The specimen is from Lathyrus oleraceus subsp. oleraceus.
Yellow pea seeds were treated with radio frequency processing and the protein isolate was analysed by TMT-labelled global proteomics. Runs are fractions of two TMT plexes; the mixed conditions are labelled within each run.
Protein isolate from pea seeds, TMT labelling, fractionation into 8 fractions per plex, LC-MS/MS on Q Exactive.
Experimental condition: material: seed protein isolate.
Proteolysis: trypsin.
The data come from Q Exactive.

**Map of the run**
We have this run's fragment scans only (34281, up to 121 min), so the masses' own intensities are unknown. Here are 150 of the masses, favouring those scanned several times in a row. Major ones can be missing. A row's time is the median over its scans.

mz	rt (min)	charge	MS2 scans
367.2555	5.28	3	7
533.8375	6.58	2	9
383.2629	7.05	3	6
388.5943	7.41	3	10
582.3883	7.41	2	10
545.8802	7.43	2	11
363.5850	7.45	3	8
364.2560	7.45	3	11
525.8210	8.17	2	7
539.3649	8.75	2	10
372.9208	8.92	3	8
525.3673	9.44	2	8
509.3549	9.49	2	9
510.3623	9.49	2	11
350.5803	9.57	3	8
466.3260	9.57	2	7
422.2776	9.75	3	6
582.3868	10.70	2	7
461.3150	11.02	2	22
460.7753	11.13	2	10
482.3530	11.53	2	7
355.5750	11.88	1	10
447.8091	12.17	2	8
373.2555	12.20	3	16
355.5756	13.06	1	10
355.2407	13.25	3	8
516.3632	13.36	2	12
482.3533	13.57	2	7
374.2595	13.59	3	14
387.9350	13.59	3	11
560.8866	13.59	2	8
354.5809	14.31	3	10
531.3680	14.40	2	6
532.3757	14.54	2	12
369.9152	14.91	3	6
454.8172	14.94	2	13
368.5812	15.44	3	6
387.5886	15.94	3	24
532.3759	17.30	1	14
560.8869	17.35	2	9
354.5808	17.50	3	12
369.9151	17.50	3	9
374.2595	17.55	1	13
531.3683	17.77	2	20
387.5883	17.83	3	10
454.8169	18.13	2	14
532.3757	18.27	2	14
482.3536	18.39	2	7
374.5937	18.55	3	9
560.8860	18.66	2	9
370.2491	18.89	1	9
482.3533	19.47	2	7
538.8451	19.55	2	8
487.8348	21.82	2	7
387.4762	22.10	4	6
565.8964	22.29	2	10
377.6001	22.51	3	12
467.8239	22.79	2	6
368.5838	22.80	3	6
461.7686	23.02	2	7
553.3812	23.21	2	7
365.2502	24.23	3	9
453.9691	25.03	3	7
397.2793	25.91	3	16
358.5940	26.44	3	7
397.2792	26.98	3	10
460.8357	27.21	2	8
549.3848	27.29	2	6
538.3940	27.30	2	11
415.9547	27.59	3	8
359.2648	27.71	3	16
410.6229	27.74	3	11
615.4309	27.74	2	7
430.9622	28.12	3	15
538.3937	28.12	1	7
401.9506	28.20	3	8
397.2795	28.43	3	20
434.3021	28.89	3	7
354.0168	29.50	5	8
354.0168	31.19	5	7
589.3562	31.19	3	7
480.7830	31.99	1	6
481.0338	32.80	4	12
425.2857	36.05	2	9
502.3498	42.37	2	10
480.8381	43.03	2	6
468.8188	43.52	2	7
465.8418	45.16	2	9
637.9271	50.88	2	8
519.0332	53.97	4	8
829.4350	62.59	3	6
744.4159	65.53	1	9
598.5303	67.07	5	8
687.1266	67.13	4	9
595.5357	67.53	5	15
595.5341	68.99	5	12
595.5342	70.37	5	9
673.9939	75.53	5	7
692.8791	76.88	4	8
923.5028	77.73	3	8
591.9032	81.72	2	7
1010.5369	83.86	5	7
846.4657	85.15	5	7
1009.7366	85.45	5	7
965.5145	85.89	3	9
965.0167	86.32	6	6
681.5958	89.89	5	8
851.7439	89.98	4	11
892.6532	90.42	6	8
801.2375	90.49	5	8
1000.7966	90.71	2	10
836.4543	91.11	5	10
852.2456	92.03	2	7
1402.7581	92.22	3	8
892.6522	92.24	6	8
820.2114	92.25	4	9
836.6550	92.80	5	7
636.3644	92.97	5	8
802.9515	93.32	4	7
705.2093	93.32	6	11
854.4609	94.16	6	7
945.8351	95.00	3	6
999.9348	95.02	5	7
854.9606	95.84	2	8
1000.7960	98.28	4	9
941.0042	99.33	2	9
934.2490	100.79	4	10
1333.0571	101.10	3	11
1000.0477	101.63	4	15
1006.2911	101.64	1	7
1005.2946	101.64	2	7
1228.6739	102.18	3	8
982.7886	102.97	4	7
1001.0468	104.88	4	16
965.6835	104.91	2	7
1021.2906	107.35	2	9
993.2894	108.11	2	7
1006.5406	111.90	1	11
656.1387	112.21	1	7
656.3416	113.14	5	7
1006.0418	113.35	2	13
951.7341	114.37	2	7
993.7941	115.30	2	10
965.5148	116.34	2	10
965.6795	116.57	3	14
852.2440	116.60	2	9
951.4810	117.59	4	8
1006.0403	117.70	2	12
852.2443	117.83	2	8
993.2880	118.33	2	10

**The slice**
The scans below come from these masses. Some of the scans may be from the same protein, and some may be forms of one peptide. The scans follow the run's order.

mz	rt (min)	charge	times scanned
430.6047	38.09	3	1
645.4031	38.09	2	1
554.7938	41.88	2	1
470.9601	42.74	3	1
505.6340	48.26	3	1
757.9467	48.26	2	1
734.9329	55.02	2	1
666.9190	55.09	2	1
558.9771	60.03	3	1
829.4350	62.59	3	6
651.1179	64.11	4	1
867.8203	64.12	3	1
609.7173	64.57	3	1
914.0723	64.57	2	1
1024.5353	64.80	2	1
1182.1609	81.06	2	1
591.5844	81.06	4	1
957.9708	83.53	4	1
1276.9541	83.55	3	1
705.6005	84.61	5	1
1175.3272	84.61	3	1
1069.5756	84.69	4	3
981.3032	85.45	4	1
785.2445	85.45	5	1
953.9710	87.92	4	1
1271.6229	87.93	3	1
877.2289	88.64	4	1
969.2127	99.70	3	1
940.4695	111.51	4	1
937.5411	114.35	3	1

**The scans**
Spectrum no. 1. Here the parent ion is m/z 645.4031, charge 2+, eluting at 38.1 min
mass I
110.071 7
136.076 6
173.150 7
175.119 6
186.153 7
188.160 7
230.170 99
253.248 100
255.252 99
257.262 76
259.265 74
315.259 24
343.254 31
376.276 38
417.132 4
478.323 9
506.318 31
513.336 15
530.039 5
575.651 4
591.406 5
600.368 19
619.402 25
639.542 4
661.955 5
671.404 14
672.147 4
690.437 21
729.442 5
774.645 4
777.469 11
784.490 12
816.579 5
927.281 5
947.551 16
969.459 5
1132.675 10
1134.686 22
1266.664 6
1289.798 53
Rank 1: (+229.16)-LYLASHK(+229.16) (confidence 99%)
Source protein: O-fucosyltransferase family protein (KIW84_022988, A0A9D4YDU1)
Identified fragments:
110.071 → imm H
136.076 → imm Y
230.170 → intact tag
315.259 → a1+
343.254 → b1+
376.276 → y1+
478.323 → a2+
506.318 → b2+
513.336 → y2+
591.406 → a3+
600.368 → y3+
619.402 → b3+
671.404 → y4+
690.437 → b4+
777.469 → b5+
784.490 → y5+
947.551 → y6+
1289.798 → precursor+

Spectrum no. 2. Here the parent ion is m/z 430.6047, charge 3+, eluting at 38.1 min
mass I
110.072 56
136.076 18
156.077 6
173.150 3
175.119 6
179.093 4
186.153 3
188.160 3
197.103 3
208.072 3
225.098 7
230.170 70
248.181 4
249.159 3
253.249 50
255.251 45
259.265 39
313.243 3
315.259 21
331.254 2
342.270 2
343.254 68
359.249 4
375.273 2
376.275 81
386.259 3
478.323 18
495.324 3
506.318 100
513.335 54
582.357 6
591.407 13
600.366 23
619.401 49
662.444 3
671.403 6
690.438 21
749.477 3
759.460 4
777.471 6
Same neutral mass as scan 1, at another charge and at about the same time. The peaks in common include scan 1's b2+, b3+, b4+, b5+, y1+, y2+, y3+ and y4+.
Rank 1: (+229.16)-LYLASHK(+229.16) (confidence 99%)
Source protein: O-fucosyltransferase family protein (KIW84_022988, A0A9D4YDU1)
Identified fragments:
110.072 → imm H
136.076 → imm Y
197.103 → int. SH-CO
225.098 → int. SH
230.170 → intact tag
315.259 → a1+
343.254 → b1+
359.249 → y1-NH3+
376.275 → y1+
478.323 → a2+
495.324 → y2-H2O+
506.318 → b2+
513.335 → y2+
582.357 → y3-H2O+
591.407 → a3+
600.366 → y3+
619.401 → b3+
662.444 → a4+
671.403 → y4+
690.438 → b4+
749.477 → a5+
759.460 → b5-H2O+
777.471 → b5+

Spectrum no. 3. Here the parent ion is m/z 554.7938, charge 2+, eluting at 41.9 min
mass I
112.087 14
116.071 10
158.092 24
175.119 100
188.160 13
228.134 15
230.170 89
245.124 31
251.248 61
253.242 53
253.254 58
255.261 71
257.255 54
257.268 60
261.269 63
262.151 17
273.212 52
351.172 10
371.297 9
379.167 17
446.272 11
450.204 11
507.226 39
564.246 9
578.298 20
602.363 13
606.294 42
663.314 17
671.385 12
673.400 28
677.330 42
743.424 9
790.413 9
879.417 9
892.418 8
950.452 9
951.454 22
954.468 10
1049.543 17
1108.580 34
Rank 1: [+229.1629]-AC[+45.9877]GGVASLR (confidence 40%)
Identified fragments:
112.087 → imm R-NH3
158.092 → y1-NH3+
175.119 → y1+
228.134 → int. GVA
230.170 → intact tag
273.212 → a1+
446.272 → y4+
450.204 → b2+
507.226 → b3+
564.246 → b4+
602.363 → y6+
663.314 → b5+
1108.580 → precursor+

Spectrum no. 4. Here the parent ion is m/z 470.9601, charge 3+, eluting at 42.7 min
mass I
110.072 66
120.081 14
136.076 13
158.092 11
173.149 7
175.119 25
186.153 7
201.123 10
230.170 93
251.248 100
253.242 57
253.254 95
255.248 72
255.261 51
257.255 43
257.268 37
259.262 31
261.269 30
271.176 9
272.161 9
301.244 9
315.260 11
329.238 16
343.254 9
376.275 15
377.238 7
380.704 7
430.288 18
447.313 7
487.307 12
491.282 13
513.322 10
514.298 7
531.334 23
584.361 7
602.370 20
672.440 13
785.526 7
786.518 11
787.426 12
Rank 1: (+229.16)-VTTAHSLAILR (confidence 99%)
Source protein: glucan endo-1,3-beta-D-glucosidase (KIW84_035374, A0A9D4Y156)
Identified fragments:
110.072 → imm H
158.092 → y1-NH3+
175.119 → y1+
230.170 → intact tag
271.176 → y2-NH3+
272.161 → int. SLA
301.244 → a1+
329.238 → b1+
430.288 → b2+
513.322 → b3-H2O+
531.334 → b3+
584.361 → b4-H2O+
602.370 → b4+
672.440 → y6+

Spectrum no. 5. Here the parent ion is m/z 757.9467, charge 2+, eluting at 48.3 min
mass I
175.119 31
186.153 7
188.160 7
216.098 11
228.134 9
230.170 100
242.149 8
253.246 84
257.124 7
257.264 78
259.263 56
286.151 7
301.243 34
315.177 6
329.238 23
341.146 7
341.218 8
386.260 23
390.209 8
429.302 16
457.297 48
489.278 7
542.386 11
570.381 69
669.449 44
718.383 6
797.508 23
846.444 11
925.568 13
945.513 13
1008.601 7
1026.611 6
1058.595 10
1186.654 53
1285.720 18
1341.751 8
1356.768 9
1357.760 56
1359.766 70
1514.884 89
Rank 1: (+229.16)-VGALVQQTVSQR (confidence 99%)
Source protein: Aldehyde dehydrogenase family 7 member A1 (P25795)
Identified fragments:
175.119 → y1+
216.098 → int. SQ
228.134 → int. VQ
230.170 → intact tag
242.149 → int. GAL
257.124 → int. QQ
286.151 → y2-NH3+
301.243 → a1+
329.238 → b1+
341.218 → int. LVQ
386.260 → b2+
390.209 → y3+
429.302 → a3+
457.297 → b3+
489.278 → y4+
542.386 → a4+
570.381 → b4+
669.449 → b5+
718.383 → y6+
797.508 → b6+
846.444 → y7+
925.568 → b7+
945.513 → y8+
1008.601 → b8-H2O+
1026.611 → b8+
1058.595 → y9+
1186.654 → y11+
1514.884 → precursor+

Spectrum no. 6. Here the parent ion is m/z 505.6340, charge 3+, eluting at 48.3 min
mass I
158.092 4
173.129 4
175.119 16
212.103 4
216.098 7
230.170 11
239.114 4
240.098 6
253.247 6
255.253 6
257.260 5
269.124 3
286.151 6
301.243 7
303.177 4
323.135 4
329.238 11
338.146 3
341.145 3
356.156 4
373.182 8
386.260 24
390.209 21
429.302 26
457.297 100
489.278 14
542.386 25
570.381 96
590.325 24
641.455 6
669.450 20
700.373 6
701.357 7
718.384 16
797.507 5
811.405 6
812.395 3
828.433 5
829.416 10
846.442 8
Same neutral mass as scan 5, at another charge and at about the same time. Recurring here: scan 5's b4+, b5+, b6+, y1+, y3+, y4+, y6+ and y7+.
Rank 1: (+229.16)-VGALVQQTVSQR (confidence 99%)
Source protein: Aldehyde dehydrogenase family 7 member A1 (P25795)
Identified fragments:
158.092 → y1-NH3+
175.119 → y1+
216.098 → int. SQ
230.170 → intact tag
286.151 → y2-NH3+
301.243 → a1+
303.177 → y2+
329.238 → b1+
373.182 → y3-NH3+
386.260 → b2+
390.209 → y3+
429.302 → a3+
457.297 → b3+
489.278 → y4+
542.386 → a4+
570.381 → b4+
590.325 → y5+
641.455 → a5+
669.450 → b5+
700.373 → y6-H2O+
701.357 → y6-NH3+
718.384 → y6+
797.507 → b6+
828.433 → y7-H2O+
829.416 → y7-NH3+
846.442 → y7+

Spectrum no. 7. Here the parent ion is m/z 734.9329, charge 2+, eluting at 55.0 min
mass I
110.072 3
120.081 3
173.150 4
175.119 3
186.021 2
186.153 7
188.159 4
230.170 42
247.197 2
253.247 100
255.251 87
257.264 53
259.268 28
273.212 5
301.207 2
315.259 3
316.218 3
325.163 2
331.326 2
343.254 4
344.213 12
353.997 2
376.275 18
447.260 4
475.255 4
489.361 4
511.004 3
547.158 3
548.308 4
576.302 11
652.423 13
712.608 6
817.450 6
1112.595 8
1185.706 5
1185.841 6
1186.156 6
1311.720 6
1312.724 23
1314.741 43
Rank 1: (+229.16)-NMTLQYLK(+229.16) (confidence 85%)
Source protein: Calcineurin B-like protein (KIW84_040048, A0A9D5AP70)
Identified fragments:
230.170 → intact tag
316.218 → a1+
344.213 → b1+
376.275 → y1+
447.260 → a2+
475.255 → b2+
489.361 → y2+
548.308 → a3+
576.302 → b3+
652.423 → y3+
817.450 → b5+

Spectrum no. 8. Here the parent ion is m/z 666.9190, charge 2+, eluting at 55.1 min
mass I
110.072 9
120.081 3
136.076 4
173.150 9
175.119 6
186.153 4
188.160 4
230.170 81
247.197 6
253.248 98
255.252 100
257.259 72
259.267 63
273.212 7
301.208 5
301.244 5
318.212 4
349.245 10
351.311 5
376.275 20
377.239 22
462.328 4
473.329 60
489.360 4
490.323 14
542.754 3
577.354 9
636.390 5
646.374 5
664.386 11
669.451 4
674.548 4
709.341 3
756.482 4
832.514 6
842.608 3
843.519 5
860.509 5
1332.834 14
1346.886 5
Rank 1: (+229.16)-FLSSPVPK(+229.16) (confidence 99%)
Source protein: Protein phosphatase methylesterase 1 (KIW84_025482, A0A9D4YKK5)
Identified fragments:
120.081 → imm F
230.170 → intact tag
349.245 → a1+
376.275 → y1+
377.239 → b1+
462.328 → a2+
473.329 → y2+
490.323 → b2+
577.354 → b3+
636.390 → a4+
646.374 → b4-H2O+
664.386 → b4+
669.451 → y4+
756.482 → y5+
832.514 → a6+
843.519 → y6+
860.509 → b6+
1332.834 → precursor+

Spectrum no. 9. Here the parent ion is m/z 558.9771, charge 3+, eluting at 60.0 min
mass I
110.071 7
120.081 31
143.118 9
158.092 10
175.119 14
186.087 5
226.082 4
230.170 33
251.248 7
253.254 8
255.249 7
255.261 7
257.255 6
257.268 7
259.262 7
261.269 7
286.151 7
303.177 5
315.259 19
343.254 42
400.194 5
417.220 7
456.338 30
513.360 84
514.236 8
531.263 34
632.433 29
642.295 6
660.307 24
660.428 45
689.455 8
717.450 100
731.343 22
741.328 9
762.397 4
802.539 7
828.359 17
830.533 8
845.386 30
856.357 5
Rank 1: (+229.16)-LLGFGINAENNQR (confidence 99%)
Source protein: Vicilin (P13918)
Identified fragments:
120.081 → imm F
158.092 → y1-NH3+
175.119 → y1+
186.087 → int. NA
230.170 → intact tag
286.151 → y2-NH3+
303.177 → y2+
315.259 → a1+
343.254 → b1+
400.194 → y3-NH3+
417.220 → y3+
456.338 → b2+
513.360 → b3+
514.236 → y4-NH3+
531.263 → y4+
632.433 → a4+
642.295 → y5-H2O+
660.307 → y5+
660.428 → b4+
689.455 → a5+
717.450 → b5+
731.343 → y6+
802.539 → a6+
828.359 → y7-NH3+
830.533 → b6+
845.386 → y7+

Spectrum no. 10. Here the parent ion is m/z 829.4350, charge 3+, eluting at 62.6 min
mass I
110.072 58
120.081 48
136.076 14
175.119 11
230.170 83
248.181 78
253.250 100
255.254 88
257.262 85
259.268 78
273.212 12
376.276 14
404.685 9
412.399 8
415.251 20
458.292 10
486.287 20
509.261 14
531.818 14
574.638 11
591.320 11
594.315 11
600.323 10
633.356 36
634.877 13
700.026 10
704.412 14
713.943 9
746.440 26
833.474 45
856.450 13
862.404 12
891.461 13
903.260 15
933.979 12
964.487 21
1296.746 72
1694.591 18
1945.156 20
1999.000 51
Rank 1: no confident match

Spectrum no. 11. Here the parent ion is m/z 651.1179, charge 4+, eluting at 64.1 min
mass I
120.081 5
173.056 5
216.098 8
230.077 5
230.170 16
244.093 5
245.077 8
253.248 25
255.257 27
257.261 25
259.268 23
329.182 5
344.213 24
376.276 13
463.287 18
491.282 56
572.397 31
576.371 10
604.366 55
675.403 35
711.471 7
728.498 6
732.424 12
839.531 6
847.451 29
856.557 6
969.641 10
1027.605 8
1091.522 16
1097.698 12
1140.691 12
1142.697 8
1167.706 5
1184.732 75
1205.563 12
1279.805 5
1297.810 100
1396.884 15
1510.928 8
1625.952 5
Rank 1: (+229.16)-NFLAGDEDNVISQIQRPVK(+229.16) (confidence 99%)
Source protein: Vicilin (P13918)
Identified fragments:
120.081 → imm F
173.056 → int. GD
216.098 → int. SQ
230.077 → int. DN
230.170 → intact tag
244.093 → int. AGD
245.077 → int. DE
329.182 → int. ISQ
344.213 → b1+
376.276 → y1+
463.287 → a2+
491.282 → b2+
572.397 → y3+
576.371 → a3+
604.366 → b3+
675.403 → b4+
711.471 → y4-NH3+
728.498 → y4+
732.424 → b5+
839.531 → y5-NH3+
847.451 → b6+
856.557 → y5+
969.641 → y6+
1091.522 → b8+
1097.698 → y7+
1167.706 → y8-NH3+
1184.732 → y8+
1205.563 → b9+
1279.805 → y9-H2O+
1297.810 → y9+
1396.884 → y10+
1510.928 → y11+
1625.952 → y12+

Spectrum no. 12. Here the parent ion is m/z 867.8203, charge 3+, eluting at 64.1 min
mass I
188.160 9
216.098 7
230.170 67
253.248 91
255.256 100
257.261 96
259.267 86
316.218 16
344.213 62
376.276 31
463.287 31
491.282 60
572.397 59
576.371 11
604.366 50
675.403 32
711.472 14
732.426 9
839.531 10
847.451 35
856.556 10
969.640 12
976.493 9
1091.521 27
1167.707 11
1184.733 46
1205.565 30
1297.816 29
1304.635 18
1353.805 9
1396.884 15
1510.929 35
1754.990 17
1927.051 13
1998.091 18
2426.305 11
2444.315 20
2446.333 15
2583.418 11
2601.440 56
Same neutral mass as scan 11, at another charge and at about the same time. Shared peaks include scan 11's y1+, y3+, y5+, y6+, y8+, y9+, y10+ and y11+.
Rank 1: (+229.16)-NFLAGDEDNVISQIQRPVK(+229.16) (confidence 99%)
Source protein: Vicilin (P13918)
Identified fragments:
216.098 → int. SQ
230.170 → intact tag
316.218 → a1+
344.213 → b1+
376.276 → y1+
463.287 → a2+
491.282 → b2+
572.397 → y3+
576.371 → a3+
604.366 → b3+
675.403 → b4+
711.472 → y4-NH3+
732.426 → b5+
839.531 → y5-NH3+
847.451 → b6+
856.556 → y5+
969.640 → y6+
976.493 → b7+
1091.521 → b8+
1167.707 → y8-NH3+
1184.733 → y8+
1205.565 → b9+
1297.816 → y9+
1304.635 → b10+
1396.884 → y10+
1510.929 → y11+
1754.990 → y13+
1927.051 → y15+
1998.091 → y16+
2601.440 → precursor+

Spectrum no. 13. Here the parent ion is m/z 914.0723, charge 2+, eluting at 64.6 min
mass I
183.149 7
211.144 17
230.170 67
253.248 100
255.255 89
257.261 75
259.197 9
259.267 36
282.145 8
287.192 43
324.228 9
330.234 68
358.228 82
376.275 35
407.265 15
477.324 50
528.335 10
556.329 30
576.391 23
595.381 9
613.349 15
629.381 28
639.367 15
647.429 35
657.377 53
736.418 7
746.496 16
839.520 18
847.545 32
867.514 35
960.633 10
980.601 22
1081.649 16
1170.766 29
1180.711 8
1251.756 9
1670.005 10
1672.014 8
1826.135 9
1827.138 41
Rank 1: (+229.16)-GAPTTPLITVAVTK(+229.16) (confidence 99%)
Source protein: Aldehyde dehydrogenase family 7 member A1 (P25795)
Identified fragments:
183.149 → int. PL-CO
211.144 → int. PL
230.170 → intact tag
259.197 → a1+
287.192 → b1+
324.228 → int. PLI
330.234 → a2+
358.228 → b2+
376.275 → y1+
477.324 → y2+
528.335 → a4+
556.329 → b4+
576.391 → y3+
595.381 → int. PLITVA
629.381 → a5+
639.367 → b5-H2O+
647.429 → y4+
657.377 → b5+
736.418 → b6-H2O+
746.496 → y5+
839.520 → a7+
847.545 → y6+
867.514 → b7+
960.633 → y7+
980.601 → b8+
1081.649 → b9+
1170.766 → y9+
1180.711 → b10+
1251.756 → b11+
1827.138 → precursor+

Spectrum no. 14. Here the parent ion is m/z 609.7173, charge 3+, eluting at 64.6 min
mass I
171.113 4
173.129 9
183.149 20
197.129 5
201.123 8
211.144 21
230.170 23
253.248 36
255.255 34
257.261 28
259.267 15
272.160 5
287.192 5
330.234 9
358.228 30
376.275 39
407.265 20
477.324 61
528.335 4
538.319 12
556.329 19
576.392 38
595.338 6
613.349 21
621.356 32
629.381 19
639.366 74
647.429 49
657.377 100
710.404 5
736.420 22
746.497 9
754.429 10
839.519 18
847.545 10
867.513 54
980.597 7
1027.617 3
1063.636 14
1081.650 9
The same neutral mass as scan 13, in a different charge state and at about the same time. Recurring here: scan 13's b8+, b9+, y1+, y2+, y3+, y4+, y5+ and y6+.
Rank 1: (+229.16)-GAPTTPLITVAVTK(+229.16) (confidence 99%)
Source protein: Aldehyde dehydrogenase family 7 member A1 (P25795)
Identified fragments:
171.113 → int. VA
173.129 → int. TV-CO
183.149 → int. PL-CO
201.123 → int. TV
211.144 → int. PL
230.170 → intact tag
272.160 → int. TVA
287.192 → b1+
330.234 → a2+
358.228 → b2+
376.275 → y1+
477.324 → y2+
528.335 → a4+
538.319 → b4-H2O+
556.329 → b4+
576.392 → y3+
629.381 → a5+
639.366 → b5-H2O+
647.429 → y4+
657.377 → b5+
736.420 → b6-H2O+
746.497 → y5+
754.429 → b6+
839.519 → a7+
847.545 → y6+
867.513 → b7+
980.597 → b8+
1063.636 → b9-H2O+
1081.650 → b9+

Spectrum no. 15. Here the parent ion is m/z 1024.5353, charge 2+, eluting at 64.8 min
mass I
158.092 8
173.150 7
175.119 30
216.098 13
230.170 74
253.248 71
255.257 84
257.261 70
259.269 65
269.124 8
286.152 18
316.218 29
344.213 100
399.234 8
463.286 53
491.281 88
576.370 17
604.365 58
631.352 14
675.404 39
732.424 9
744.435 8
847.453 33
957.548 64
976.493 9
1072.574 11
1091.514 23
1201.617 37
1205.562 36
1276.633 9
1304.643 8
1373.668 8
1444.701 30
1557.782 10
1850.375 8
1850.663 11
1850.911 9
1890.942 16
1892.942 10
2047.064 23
Relative to scan 12, the neutral mass is about 553.38 Da lighter. The peaks in common include scan 12's b2+, b3+, b4+, b5+, b6+, b7+, b8+ and b9+. Shifted by that mass: that scan's y8+ to 631.352 (y5+ here), y9+ to 744.435 (y6+ here), y11+ to 957.548 (y8+ here), y13+ to 1201.617 (y10+ here), y15+ to 1373.668 (y12+ here).
Rank 1: (+229.16)-NFLAGDEDNVISQIQR (confidence 99%)
Source protein: Vicilin (P13918)
Identified fragments:
158.092 → y1-NH3+
175.119 → y1+
216.098 → int. SQ
230.170 → intact tag
286.152 → y2-NH3+
316.218 → a1+
344.213 → b1+
399.234 → y3-NH3+
463.286 → a2+
491.281 → b2+
576.370 → a3+
604.365 → b3+
631.352 → y5+
675.404 → b4+
732.424 → b5+
744.435 → y6+
847.453 → b6+
957.548 → y8+
976.493 → b7+
1072.574 → y9+
1091.514 → b8+
1201.617 → y10+
1205.562 → b9+
1373.668 → y12+
1444.701 → y13+
1557.782 → y14+

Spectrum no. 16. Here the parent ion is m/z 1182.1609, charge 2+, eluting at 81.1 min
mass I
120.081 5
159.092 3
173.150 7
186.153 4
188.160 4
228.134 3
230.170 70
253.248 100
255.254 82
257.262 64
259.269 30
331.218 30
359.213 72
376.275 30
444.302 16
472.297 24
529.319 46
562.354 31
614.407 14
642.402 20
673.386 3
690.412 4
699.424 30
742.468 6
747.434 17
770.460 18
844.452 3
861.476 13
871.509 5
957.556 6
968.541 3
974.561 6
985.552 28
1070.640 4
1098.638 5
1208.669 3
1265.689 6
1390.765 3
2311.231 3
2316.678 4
Rank 1: (+229.16)-EIGLGATNIGSFINGQWK(+229.16) (confidence 99%)
Source protein: Aldehyde dehydrogenase family 7 member A1 (P25795)
Identified fragments:
120.081 → imm F
159.092 → imm W
228.134 → int. NI
230.170 → intact tag
331.218 → a1+
359.213 → b1+
376.275 → y1+
444.302 → a2+
472.297 → b2+
529.319 → b3+
562.354 → y2+
614.407 → a4+
642.402 → b4+
673.386 → y3-NH3+
690.412 → y3+
699.424 → b5+
742.468 → a6+
747.434 → y4+
770.460 → b6+
844.452 → y5-NH3+
861.476 → y5+
871.509 → b7+
957.556 → a8+
974.561 → y6+
985.552 → b8+
1070.640 → a9+
1098.638 → b9+
1208.669 → y8+
1265.689 → y9+

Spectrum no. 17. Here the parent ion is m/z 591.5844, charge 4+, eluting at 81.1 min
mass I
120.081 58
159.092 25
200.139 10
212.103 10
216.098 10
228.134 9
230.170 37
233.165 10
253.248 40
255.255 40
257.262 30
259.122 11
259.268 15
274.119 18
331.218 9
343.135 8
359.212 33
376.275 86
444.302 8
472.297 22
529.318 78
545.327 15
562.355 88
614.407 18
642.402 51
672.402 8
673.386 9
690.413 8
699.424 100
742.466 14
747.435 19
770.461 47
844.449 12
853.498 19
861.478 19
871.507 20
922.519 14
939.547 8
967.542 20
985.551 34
The same neutral mass as scan 16, in a different charge state and at about the same time. Shared peaks include that scan's b6+, b7+, b8+, y1+, y2+, y3+, y4+ and y5+.
Rank 1: (+229.16)-EIGLGATNIGSFINGQWK(+229.16) (confidence 99%)
Source protein: Aldehyde dehydrogenase family 7 member A1 (P25795)
Identified fragments:
120.081 → imm F
159.092 → imm W
200.139 → int. NI-CO
216.098 → int. TN
228.134 → int. NI
230.170 → intact tag
331.218 → a1+
359.212 → b1+
376.275 → y1+
444.302 → a2+
472.297 → b2+
529.318 → b3+
545.327 → y2-NH3+
562.355 → y2+
614.407 → a4+
642.402 → b4+
672.402 → y3-H2O+
673.386 → y3-NH3+
690.413 → y3+
699.424 → b5+
742.466 → a6+
747.435 → y4+
770.461 → b6+
844.449 → y5-NH3+
853.498 → b7-H2O+
861.478 → y5+
871.507 → b7+
967.542 → b8-H2O+
985.551 → b8+

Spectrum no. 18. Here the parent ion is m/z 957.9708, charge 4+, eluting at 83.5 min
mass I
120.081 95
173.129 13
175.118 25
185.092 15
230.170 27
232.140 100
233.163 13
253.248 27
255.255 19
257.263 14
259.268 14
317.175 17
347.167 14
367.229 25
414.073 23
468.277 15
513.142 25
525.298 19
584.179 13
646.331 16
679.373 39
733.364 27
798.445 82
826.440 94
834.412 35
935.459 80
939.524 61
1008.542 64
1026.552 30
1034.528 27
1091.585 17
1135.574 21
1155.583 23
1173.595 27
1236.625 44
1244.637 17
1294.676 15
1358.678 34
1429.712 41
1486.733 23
Rank 1: (+229.16)-HTGPGFLSM(+15.99)ANAGPDTNGSQFFITTVTTSWLDGR (confidence 99%)
Source protein: Peptidyl-prolyl cis-trans isomerase (KIW84_054515, A0A9D4WVJ0)
Identified fragments:
120.081 → imm F
175.118 → y1+
230.170 → intact tag
232.140 → y2+
347.167 → y3+
367.229 → b1+
468.277 → b2+
525.298 → b3+
646.331 → y5+
679.373 → b5+
733.364 → y6+
798.445 → a6+
826.440 → b6+
834.412 → y7+
935.459 → y8+
939.524 → b7+
1008.542 → b8-H2O+
1026.552 → b8+
1034.528 → y9+
1135.574 → y10+
1155.583 → b9-H2O+
1173.595 → b9+
1236.625 → y11+
1244.637 → b10+
1294.676 → b11-CH4SO+
1358.678 → b11+
1429.712 → b12+
1486.733 → b13+

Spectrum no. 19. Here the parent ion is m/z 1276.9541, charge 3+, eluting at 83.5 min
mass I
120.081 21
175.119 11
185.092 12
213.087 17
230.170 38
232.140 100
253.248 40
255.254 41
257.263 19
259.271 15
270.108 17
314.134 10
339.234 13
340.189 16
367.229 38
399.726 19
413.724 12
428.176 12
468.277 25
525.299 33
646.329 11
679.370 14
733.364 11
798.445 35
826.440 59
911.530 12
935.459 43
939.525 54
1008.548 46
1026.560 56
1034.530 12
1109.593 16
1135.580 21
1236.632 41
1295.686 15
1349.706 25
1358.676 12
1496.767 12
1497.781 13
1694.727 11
Same neutral mass as scan 18, at another charge and at about the same time. Shared peaks include scan 18's y1+, y2+, y5+, y6+, y8+, y9+, y10+ and y11+.
Rank 1: (+229.16)-HTGPGFLSM(+15.99)ANAGPDTNGSQFFITTVTTSWLDGR (confidence 99%)
Source protein: Peptidyl-prolyl cis-trans isomerase (KIW84_054515, A0A9D4WVJ0)
Identified fragments:
120.081 → imm F
175.119 → y1+
185.092 → int. PD-CO
213.087 → int. PD
230.170 → intact tag
232.140 → y2+
270.108 → int. GPD
314.134 → int. PDT
339.234 → a1+
340.189 → b5++
367.229 → b1+
413.724 → b6++
428.176 → int. PDTN
468.277 → b2+
525.299 → b3+
646.329 → y5+
679.370 → b5+
733.364 → y6+
798.445 → a6+
826.440 → b6+
911.530 → a7+
935.459 → y8+
939.525 → b7+
1008.548 → b8-H2O+
1026.560 → b8+
1034.530 → y9+
1109.593 → b9-CH4SO+
1135.580 → y10+
1236.632 → y11+
1349.706 → y12+
1358.676 → b11+
1496.767 → y13+
1497.781 → y13+ isotope

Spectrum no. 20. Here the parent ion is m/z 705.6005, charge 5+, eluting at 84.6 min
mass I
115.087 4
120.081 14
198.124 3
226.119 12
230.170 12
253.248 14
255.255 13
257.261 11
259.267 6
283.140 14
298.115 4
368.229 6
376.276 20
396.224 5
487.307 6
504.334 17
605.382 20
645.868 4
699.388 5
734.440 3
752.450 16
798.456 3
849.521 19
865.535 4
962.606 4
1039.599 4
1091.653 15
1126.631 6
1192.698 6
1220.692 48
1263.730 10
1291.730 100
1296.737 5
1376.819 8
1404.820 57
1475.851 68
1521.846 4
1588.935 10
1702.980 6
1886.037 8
Rank 1: (+229.16)-FK(+229.16)DLEEAIALNNSVPQGLSSSIFTQK(+229.16) (confidence 99%)
Source protein: Aldehyde dehydrogenase family 7 member A1 (P25795)
Identified fragments:
120.081 → imm F
198.124 → int. PQ-CO
226.119 → int. PQ
230.170 → intact tag
283.140 → int. PQG
376.276 → y1+
396.224 → int. PQGL
487.307 → y2-NH3+
504.334 → y2+
605.382 → y3+
734.440 → y4-H2O+
752.450 → y4+
849.521 → b3+
865.535 → y5+
962.606 → b4+
1039.599 → y7+
1091.653 → b5+
1126.631 → y8+
1192.698 → a6+
1220.692 → b6+
1263.730 → a7+
1291.730 → b7+
1296.737 → y10+
1376.819 → a8+
1404.820 → b8+
1475.851 → b9+
1521.846 → y12+
1588.935 → b10+
1702.980 → b11+
1886.037 → b13-H2O+

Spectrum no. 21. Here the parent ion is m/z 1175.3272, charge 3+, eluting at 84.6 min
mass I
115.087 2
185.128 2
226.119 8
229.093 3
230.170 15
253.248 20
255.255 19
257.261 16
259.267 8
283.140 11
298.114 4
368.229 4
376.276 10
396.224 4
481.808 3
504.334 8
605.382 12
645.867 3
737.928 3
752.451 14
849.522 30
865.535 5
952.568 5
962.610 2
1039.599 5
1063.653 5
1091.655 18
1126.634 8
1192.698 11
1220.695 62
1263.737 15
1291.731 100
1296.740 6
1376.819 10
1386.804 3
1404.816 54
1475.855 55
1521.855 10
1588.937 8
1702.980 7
Same neutral mass as scan 20, at another charge and at about the same time. Recurring here: that scan's y2+, y3+, y4+, y5+, y7+, y8+, y10+ and y12+.
Rank 1: (+229.16)-FK(+229.16)DLEEAIALNNSVPQGLSSSIFTQK(+229.16) (confidence 99%)
Source protein: Aldehyde dehydrogenase family 7 member A1 (P25795)
Identified fragments:
185.128 → int. AI
226.119 → int. PQ
229.093 → int. NN
230.170 → intact tag
283.140 → int. PQG
376.276 → y1+
396.224 → int. PQGL
481.808 → b4++
504.334 → y2+
605.382 → y3+
752.451 → y4+
849.522 → b3+
865.535 → y5+
952.568 → y6+
962.610 → b4+
1039.599 → y7+
1063.653 → a5+
1091.655 → b5+
1126.634 → y8+
1192.698 → a6+
1220.695 → b6+
1263.737 → a7+
1291.731 → b7+
1296.740 → y10+
1376.819 → a8+
1386.804 → b8-H2O+
1404.816 → b8+
1475.855 → b9+
1521.855 → y12+
1588.937 → b10+
1702.980 → b11+

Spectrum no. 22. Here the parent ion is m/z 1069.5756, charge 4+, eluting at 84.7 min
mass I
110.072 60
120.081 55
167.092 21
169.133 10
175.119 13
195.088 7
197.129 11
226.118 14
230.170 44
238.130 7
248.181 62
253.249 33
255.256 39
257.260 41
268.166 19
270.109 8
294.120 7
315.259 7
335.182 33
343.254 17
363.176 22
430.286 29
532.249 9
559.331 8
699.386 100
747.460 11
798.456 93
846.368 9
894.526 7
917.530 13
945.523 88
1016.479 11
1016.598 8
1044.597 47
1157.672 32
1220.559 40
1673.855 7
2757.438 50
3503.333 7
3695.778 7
Rank 1: not identified

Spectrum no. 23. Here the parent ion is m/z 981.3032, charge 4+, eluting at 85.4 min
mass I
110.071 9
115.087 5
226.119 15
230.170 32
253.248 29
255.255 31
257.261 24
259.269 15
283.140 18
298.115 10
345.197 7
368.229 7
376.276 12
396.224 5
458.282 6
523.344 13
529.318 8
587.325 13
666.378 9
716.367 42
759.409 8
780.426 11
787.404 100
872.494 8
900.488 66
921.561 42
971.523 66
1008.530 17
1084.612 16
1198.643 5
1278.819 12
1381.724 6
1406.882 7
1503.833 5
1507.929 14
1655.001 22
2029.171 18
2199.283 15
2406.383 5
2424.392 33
Rank 1: (+229.16)-DLEEAIALNNSVPQGLSSSIFTQK(+229.16)PSTIFK(+229.16) (confidence 99%)
Source protein: Aldehyde dehydrogenase family 7 member A1 (P25795)
Identified fragments:
226.119 → int. PQ
230.170 → intact tag
283.140 → int. PQG
345.197 → b1+
376.276 → y1+
396.224 → int. PQGL
458.282 → b2+
523.344 → y2+
587.325 → b3+
716.367 → b4+
759.409 → a5+
787.404 → b5+
872.494 → a6+
900.488 → b6+
921.561 → y6+
971.523 → b7+
1084.612 → b8+
1198.643 → b9+
1278.819 → y7+
1381.724 → b11-H2O+
1406.882 → y8+
1507.929 → y9+
1655.001 → y10+
2029.171 → y14+
2199.283 → y16+
2406.383 → y18-H2O+
2424.392 → y18+

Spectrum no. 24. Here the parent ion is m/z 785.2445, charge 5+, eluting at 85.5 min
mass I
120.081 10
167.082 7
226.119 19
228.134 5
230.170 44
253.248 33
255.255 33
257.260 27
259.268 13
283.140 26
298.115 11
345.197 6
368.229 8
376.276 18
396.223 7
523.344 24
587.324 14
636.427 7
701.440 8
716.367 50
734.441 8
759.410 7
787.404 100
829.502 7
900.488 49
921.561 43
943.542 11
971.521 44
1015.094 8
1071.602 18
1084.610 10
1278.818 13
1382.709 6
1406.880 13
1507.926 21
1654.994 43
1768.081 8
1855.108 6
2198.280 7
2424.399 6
The same neutral mass as scan 23, at another charge and at about the same time. Shared peaks include scan 23's y1+, y2+, y6+, y7+, y8+, y9+, y10+ and y18+.
Rank 1: (+229.16)-DLEEAIALNNSVPQGLSSSIFTQK(+229.16)PSTIFK(+229.16) (confidence 99%)
Source protein: Aldehyde dehydrogenase family 7 member A1 (P25795)
Identified fragments:
120.081 → imm F
226.119 → int. PQ
228.134 → int. LN
230.170 → intact tag
283.140 → int. PQG
345.197 → b1+
376.276 → y1+
396.223 → int. PQGL
523.344 → y2+
587.324 → b3+
636.427 → y3+
716.367 → b4+
734.441 → int. FTQK(+229.16)
759.410 → a5+
787.404 → b5+
900.488 → b6+
921.561 → y6+
971.521 → b7+
1015.094 → y14++
1084.610 → b8+
1278.818 → y7+
1382.709 → b11-NH3+
1406.880 → y8+
1507.926 → y9+
1654.994 → y10+
1768.081 → y11+
1855.108 → y12+
2424.399 → y18+

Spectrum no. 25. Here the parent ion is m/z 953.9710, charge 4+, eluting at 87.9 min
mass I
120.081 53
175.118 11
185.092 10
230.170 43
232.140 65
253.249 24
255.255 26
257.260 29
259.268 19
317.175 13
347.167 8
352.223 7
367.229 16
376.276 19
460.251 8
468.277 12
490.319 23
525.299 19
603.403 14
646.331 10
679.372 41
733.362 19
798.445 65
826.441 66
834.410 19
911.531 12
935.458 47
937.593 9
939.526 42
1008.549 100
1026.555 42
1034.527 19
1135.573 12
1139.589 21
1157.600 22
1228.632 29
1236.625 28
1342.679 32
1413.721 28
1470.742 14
Compared with scan 19, the neutral mass is about 15.99 Da lighter. The peaks in common include that scan's y1+, y2+, y5+, y6+, y8+, y9+, y10+ and y11+. Shifted by that mass: scan 19's b11+ to 1342.679.
Rank 1: (+229.16)-HTGPGFLSMANAGPDTNGSQFFITTVTTSWLDGR (confidence 99%)
Source protein: Peptidyl-prolyl cis-trans isomerase (KIW84_054515, A0A9D4WVJ0)
Identified fragments:
120.081 → imm F
175.118 → y1+
230.170 → intact tag
232.140 → y2+
347.167 → y3+
367.229 → b1+
460.251 → y4+
468.277 → b2+
525.299 → b3+
646.331 → y5+
679.372 → b5+
733.362 → y6+
798.445 → a6+
826.441 → b6+
834.410 → y7+
911.531 → a7+
935.458 → y8+
939.526 → b7+
1008.549 → b8-H2O+
1026.555 → b8+
1034.527 → y9+
1135.573 → y10+
1139.589 → b9-H2O+
1157.600 → b9+
1228.632 → b10+
1236.625 → y11+
1342.679 → b11+
1413.721 → b12+
1470.742 → b13+

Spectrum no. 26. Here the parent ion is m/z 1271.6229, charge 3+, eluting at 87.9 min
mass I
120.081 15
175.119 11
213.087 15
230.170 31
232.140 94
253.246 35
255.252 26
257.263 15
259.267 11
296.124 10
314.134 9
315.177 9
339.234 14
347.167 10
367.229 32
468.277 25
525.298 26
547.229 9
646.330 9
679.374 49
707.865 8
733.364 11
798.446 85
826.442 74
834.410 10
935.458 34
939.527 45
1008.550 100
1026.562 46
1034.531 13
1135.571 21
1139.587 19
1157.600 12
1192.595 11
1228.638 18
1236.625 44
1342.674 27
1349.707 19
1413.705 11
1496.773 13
Same neutral mass as scan 25, at another charge and at about the same time. The peaks in common include scan 25's y3+, y5+, y6+, y7+, y8+, y9+, y10+ and y11+.
Rank 1: (+229.16)-HTGPGFLSMANAGPDTNGSQFFITTVTTSWLDGR (confidence 99%)
Source protein: Peptidyl-prolyl cis-trans isomerase (KIW84_054515, A0A9D4WVJ0)
Identified fragments:
120.081 → imm F
175.119 → y1+
213.087 → int. PD
230.170 → intact tag
232.140 → y2+
296.124 → int. PDT-H2O
314.134 → int. PDT
339.234 → a1+
347.167 → y3+
367.229 → b1+
468.277 → b2+
525.298 → b3+
646.330 → y5+
679.374 → b5+
733.364 → y6+
798.446 → a6+
826.442 → b6+
834.410 → y7+
935.458 → y8+
939.527 → b7+
1008.550 → b8-H2O+
1026.562 → b8+
1034.531 → y9+
1135.571 → y10+
1139.587 → b9-H2O+
1157.600 → b9+
1228.638 → b10+
1236.625 → y11+
1342.674 → b11+
1349.707 → y12+
1413.705 → b12+
1496.773 → y13+

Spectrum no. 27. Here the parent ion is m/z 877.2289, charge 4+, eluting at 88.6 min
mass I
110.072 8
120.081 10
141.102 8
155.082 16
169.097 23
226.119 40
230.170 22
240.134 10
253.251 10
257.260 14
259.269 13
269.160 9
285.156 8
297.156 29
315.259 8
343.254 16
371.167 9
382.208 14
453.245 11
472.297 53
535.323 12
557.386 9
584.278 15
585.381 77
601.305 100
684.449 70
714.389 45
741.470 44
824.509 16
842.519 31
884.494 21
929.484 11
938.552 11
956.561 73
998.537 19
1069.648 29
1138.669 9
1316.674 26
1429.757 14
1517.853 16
Rank 1: (+229.16)-IEIVGTNISTPGAAPAVNAALGNFNGILPSGQGR (confidence 90%)
Source protein: THO complex subunit 4A (KIW84_075973, A0A9D4VV41)
Identified fragments:
120.081 → imm F
141.102 → int. AP-CO
155.082 → int. PG
169.097 → int. AP
226.119 → int. PGA
230.170 → intact tag
240.134 → int. AAP
285.156 → int. AVN
297.156 → int. PGAA
315.259 → a1+
343.254 → b1+
382.208 → int. PAVN
453.245 → int. PAVNA
472.297 → b2+
557.386 → a3+
584.278 → y6-NH3+
585.381 → b3+
601.305 → y6+
684.449 → b4+
714.389 → y7+
741.470 → b5+
824.509 → b6-H2O+
842.519 → b6+
884.494 → y9+
938.552 → b7-H2O+
956.561 → b7+
998.537 → y10+
1069.648 → b8+
1138.669 → b9-H2O+
1316.674 → y13+
1429.757 → y14+

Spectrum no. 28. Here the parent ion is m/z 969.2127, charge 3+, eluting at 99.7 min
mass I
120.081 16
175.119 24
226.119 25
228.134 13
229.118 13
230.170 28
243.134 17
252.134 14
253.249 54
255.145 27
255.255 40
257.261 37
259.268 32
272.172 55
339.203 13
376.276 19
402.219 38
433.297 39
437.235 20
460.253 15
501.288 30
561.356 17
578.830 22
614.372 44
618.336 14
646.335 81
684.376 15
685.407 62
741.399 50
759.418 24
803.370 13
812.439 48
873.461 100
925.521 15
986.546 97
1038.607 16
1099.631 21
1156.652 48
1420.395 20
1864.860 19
Rank 1: (+229.16)-GSASNINILGILEVQELLAGGGANIPR (confidence 99%)
Source protein: Magnesium transporter CorA-like family protein (KIW84_020436, A0A9D4Y747)
Identified fragments:
175.119 → y1+
228.134 → int. NI
229.118 → int. EV
230.170 → intact tag
243.134 → int. LE
255.145 → y2-NH3+
272.172 → y2+
618.336 → a5+
646.335 → b5+
684.376 → y7+
741.399 → y8+
759.418 → b6+
812.439 → y9+
873.461 → b7+
925.521 → y10+
986.546 → b8+
1038.607 → y11+
1099.631 → b9+
1156.652 → b10+

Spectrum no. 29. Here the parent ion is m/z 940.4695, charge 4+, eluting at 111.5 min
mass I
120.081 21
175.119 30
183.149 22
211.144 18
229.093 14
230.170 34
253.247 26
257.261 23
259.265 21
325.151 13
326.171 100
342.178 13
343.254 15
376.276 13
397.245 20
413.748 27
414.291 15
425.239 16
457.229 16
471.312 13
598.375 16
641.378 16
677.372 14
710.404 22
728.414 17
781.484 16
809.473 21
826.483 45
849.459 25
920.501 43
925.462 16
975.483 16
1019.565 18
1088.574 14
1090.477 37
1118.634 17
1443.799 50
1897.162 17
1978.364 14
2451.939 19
Rank 1: [+229.1629]-APSLLDC[+45.9877]LAIITFVGGNAQEETERSMDIM[+15.9949]WR as its M+1 isotope (confidence 30%); or [+229.1629]-APSLLDC[+45.9877]LAIITFVGGNAQEETERSM[+15.9949]DIMWR as its M+1 isotope (confidence 20%); or [+229.1629]-APSLLDC[+45.9877]LAIITFVGGNAQEETERSMDIMW[+15.9949]R as its M+1 isotope (confidence 5%)
Source protein: Interferon-related developmental regulator 1 (KIW84_051356, A0A9D5AFV2), if the peptide is right
Identified fragments for the first candidate:
120.081 → imm F
175.119 → y1+
230.170 → intact tag
598.375 → b4+
826.483 → b6+
975.483 → b7+
1088.574 → b8+

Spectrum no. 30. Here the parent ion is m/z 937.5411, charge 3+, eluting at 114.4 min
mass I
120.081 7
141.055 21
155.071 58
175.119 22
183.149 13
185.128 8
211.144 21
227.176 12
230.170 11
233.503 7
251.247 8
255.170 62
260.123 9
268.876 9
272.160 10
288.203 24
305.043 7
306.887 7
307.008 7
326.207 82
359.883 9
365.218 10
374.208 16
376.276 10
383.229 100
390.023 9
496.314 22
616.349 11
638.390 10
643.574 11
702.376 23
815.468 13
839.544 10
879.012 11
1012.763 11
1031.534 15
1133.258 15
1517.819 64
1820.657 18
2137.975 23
Rank 1: not identified

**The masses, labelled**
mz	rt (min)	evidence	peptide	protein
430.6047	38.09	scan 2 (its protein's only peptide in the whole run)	(+229.16)-LYLASHK(+229.16)	O-fucosyltransferase family protein (A0A9D4YDU1) (rests on one peptide)
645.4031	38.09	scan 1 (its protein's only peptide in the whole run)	(+229.16)-LYLASHK(+229.16)	O-fucosyltransferase family protein (A0A9D4YDU1) (rests on one peptide)
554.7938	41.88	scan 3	[+229.1629]-AC[+45.9877]GGVASLR (only a guess)	-
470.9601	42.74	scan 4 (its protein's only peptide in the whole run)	(+229.16)-VTTAHSLAILR	glucan endo-1,3-beta-D-glucosidase (A0A9D4Y156) (rests on one peptide)
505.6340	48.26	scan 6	(+229.16)-VGALVQQTVSQR	Aldehyde dehydrogenase family 7 member A1 (P25795)
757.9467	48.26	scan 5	(+229.16)-VGALVQQTVSQR	Aldehyde dehydrogenase family 7 member A1 (P25795)
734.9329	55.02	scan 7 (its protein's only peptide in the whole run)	(+229.16)-NMTLQYLK(+229.16)	Calcineurin B-like protein (A0A9D5AP70) (rests on one peptide)
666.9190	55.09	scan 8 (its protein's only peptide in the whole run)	(+229.16)-FLSSPVPK(+229.16)	Protein phosphatase methylesterase 1 (A0A9D4YKK5) (rests on one peptide)
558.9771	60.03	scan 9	(+229.16)-LLGFGINAENNQR	Vicilin (P13918)
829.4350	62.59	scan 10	unassigned	-
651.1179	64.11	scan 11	(+229.16)-NFLAGDEDNVISQIQRPVK(+229.16)	Vicilin (P13918)
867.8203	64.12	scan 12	(+229.16)-NFLAGDEDNVISQIQRPVK(+229.16)	Vicilin (P13918)
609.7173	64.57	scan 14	(+229.16)-GAPTTPLITVAVTK(+229.16)	Aldehyde dehydrogenase family 7 member A1 (P25795)
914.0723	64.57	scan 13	(+229.16)-GAPTTPLITVAVTK(+229.16)	Aldehyde dehydrogenase family 7 member A1 (P25795)
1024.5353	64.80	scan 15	(+229.16)-NFLAGDEDNVISQIQR	Vicilin (P13918)
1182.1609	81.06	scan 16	(+229.16)-EIGLGATNIGSFINGQWK(+229.16)	Aldehyde dehydrogenase family 7 member A1 (P25795)
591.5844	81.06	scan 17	(+229.16)-EIGLGATNIGSFINGQWK(+229.16)	Aldehyde dehydrogenase family 7 member A1 (P25795)
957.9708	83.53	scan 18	(+229.16)-HTGPGFLSM(+15.99)ANAGPDTNGSQFFITTVTTSWLDGR	Peptidyl-prolyl cis-trans isomerase (A0A9D4WVJ0)
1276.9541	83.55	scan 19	(+229.16)-HTGPGFLSM(+15.99)ANAGPDTNGSQFFITTVTTSWLDGR	Peptidyl-prolyl cis-trans isomerase (A0A9D4WVJ0)
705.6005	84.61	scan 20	(+229.16)-FK(+229.16)DLEEAIALNNSVPQGLSSSIFTQK(+229.16)	Aldehyde dehydrogenase family 7 member A1 (P25795)
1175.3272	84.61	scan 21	(+229.16)-FK(+229.16)DLEEAIALNNSVPQGLSSSIFTQK(+229.16)	Aldehyde dehydrogenase family 7 member A1 (P25795)
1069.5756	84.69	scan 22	unassigned	-
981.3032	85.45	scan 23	(+229.16)-DLEEAIALNNSVPQGLSSSIFTQK(+229.16)PSTIFK(+229.16)	Aldehyde dehydrogenase family 7 member A1 (P25795)
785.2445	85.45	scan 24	(+229.16)-DLEEAIALNNSVPQGLSSSIFTQK(+229.16)PSTIFK(+229.16)	Aldehyde dehydrogenase family 7 member A1 (P25795)
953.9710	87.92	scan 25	(+229.16)-HTGPGFLSMANAGPDTNGSQFFITTVTTSWLDGR	Peptidyl-prolyl cis-trans isomerase (A0A9D4WVJ0)
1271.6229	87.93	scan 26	(+229.16)-HTGPGFLSMANAGPDTNGSQFFITTVTTSWLDGR	Peptidyl-prolyl cis-trans isomerase (A0A9D4WVJ0)
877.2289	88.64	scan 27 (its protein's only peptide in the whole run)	(+229.16)-IEIVGTNISTPGAAPAVNAALGNFNGILPSGQGR	THO complex subunit 4A (A0A9D4VV41) (rests on one peptide)
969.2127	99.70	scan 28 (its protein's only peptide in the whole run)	(+229.16)-GSASNINILGILEVQELLAGGGANIPR	Magnesium transporter CorA-like family protein (A0A9D4Y747) (rests on one peptide)
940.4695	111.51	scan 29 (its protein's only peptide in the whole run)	[+229.1629]-APSLLDC[+45.9877]LAIITFVGGNAQEETERSMDIM[+15.9949]WR as its M+1 isotope (only a guess)	Interferon-related developmental regulator 1 (A0A9D5AFV2), if the peptide is right (rests on one peptide)
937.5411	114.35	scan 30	unassigned	-

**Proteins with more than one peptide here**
- Scans 5, 6, 13, 14, 16, 17, 20, 21, 23 and 24: 5 peptides of Aldehyde dehydrogenase family 7 member A1 (P25795). These scans cover residues 13-30, 189-202, 248-259 and 407-438 of its 508 residues.
- Scans 9, 11, 12 and 15: 3 peptides of Vicilin (P13918). These scans cover residues 383-414 of its 459 residues.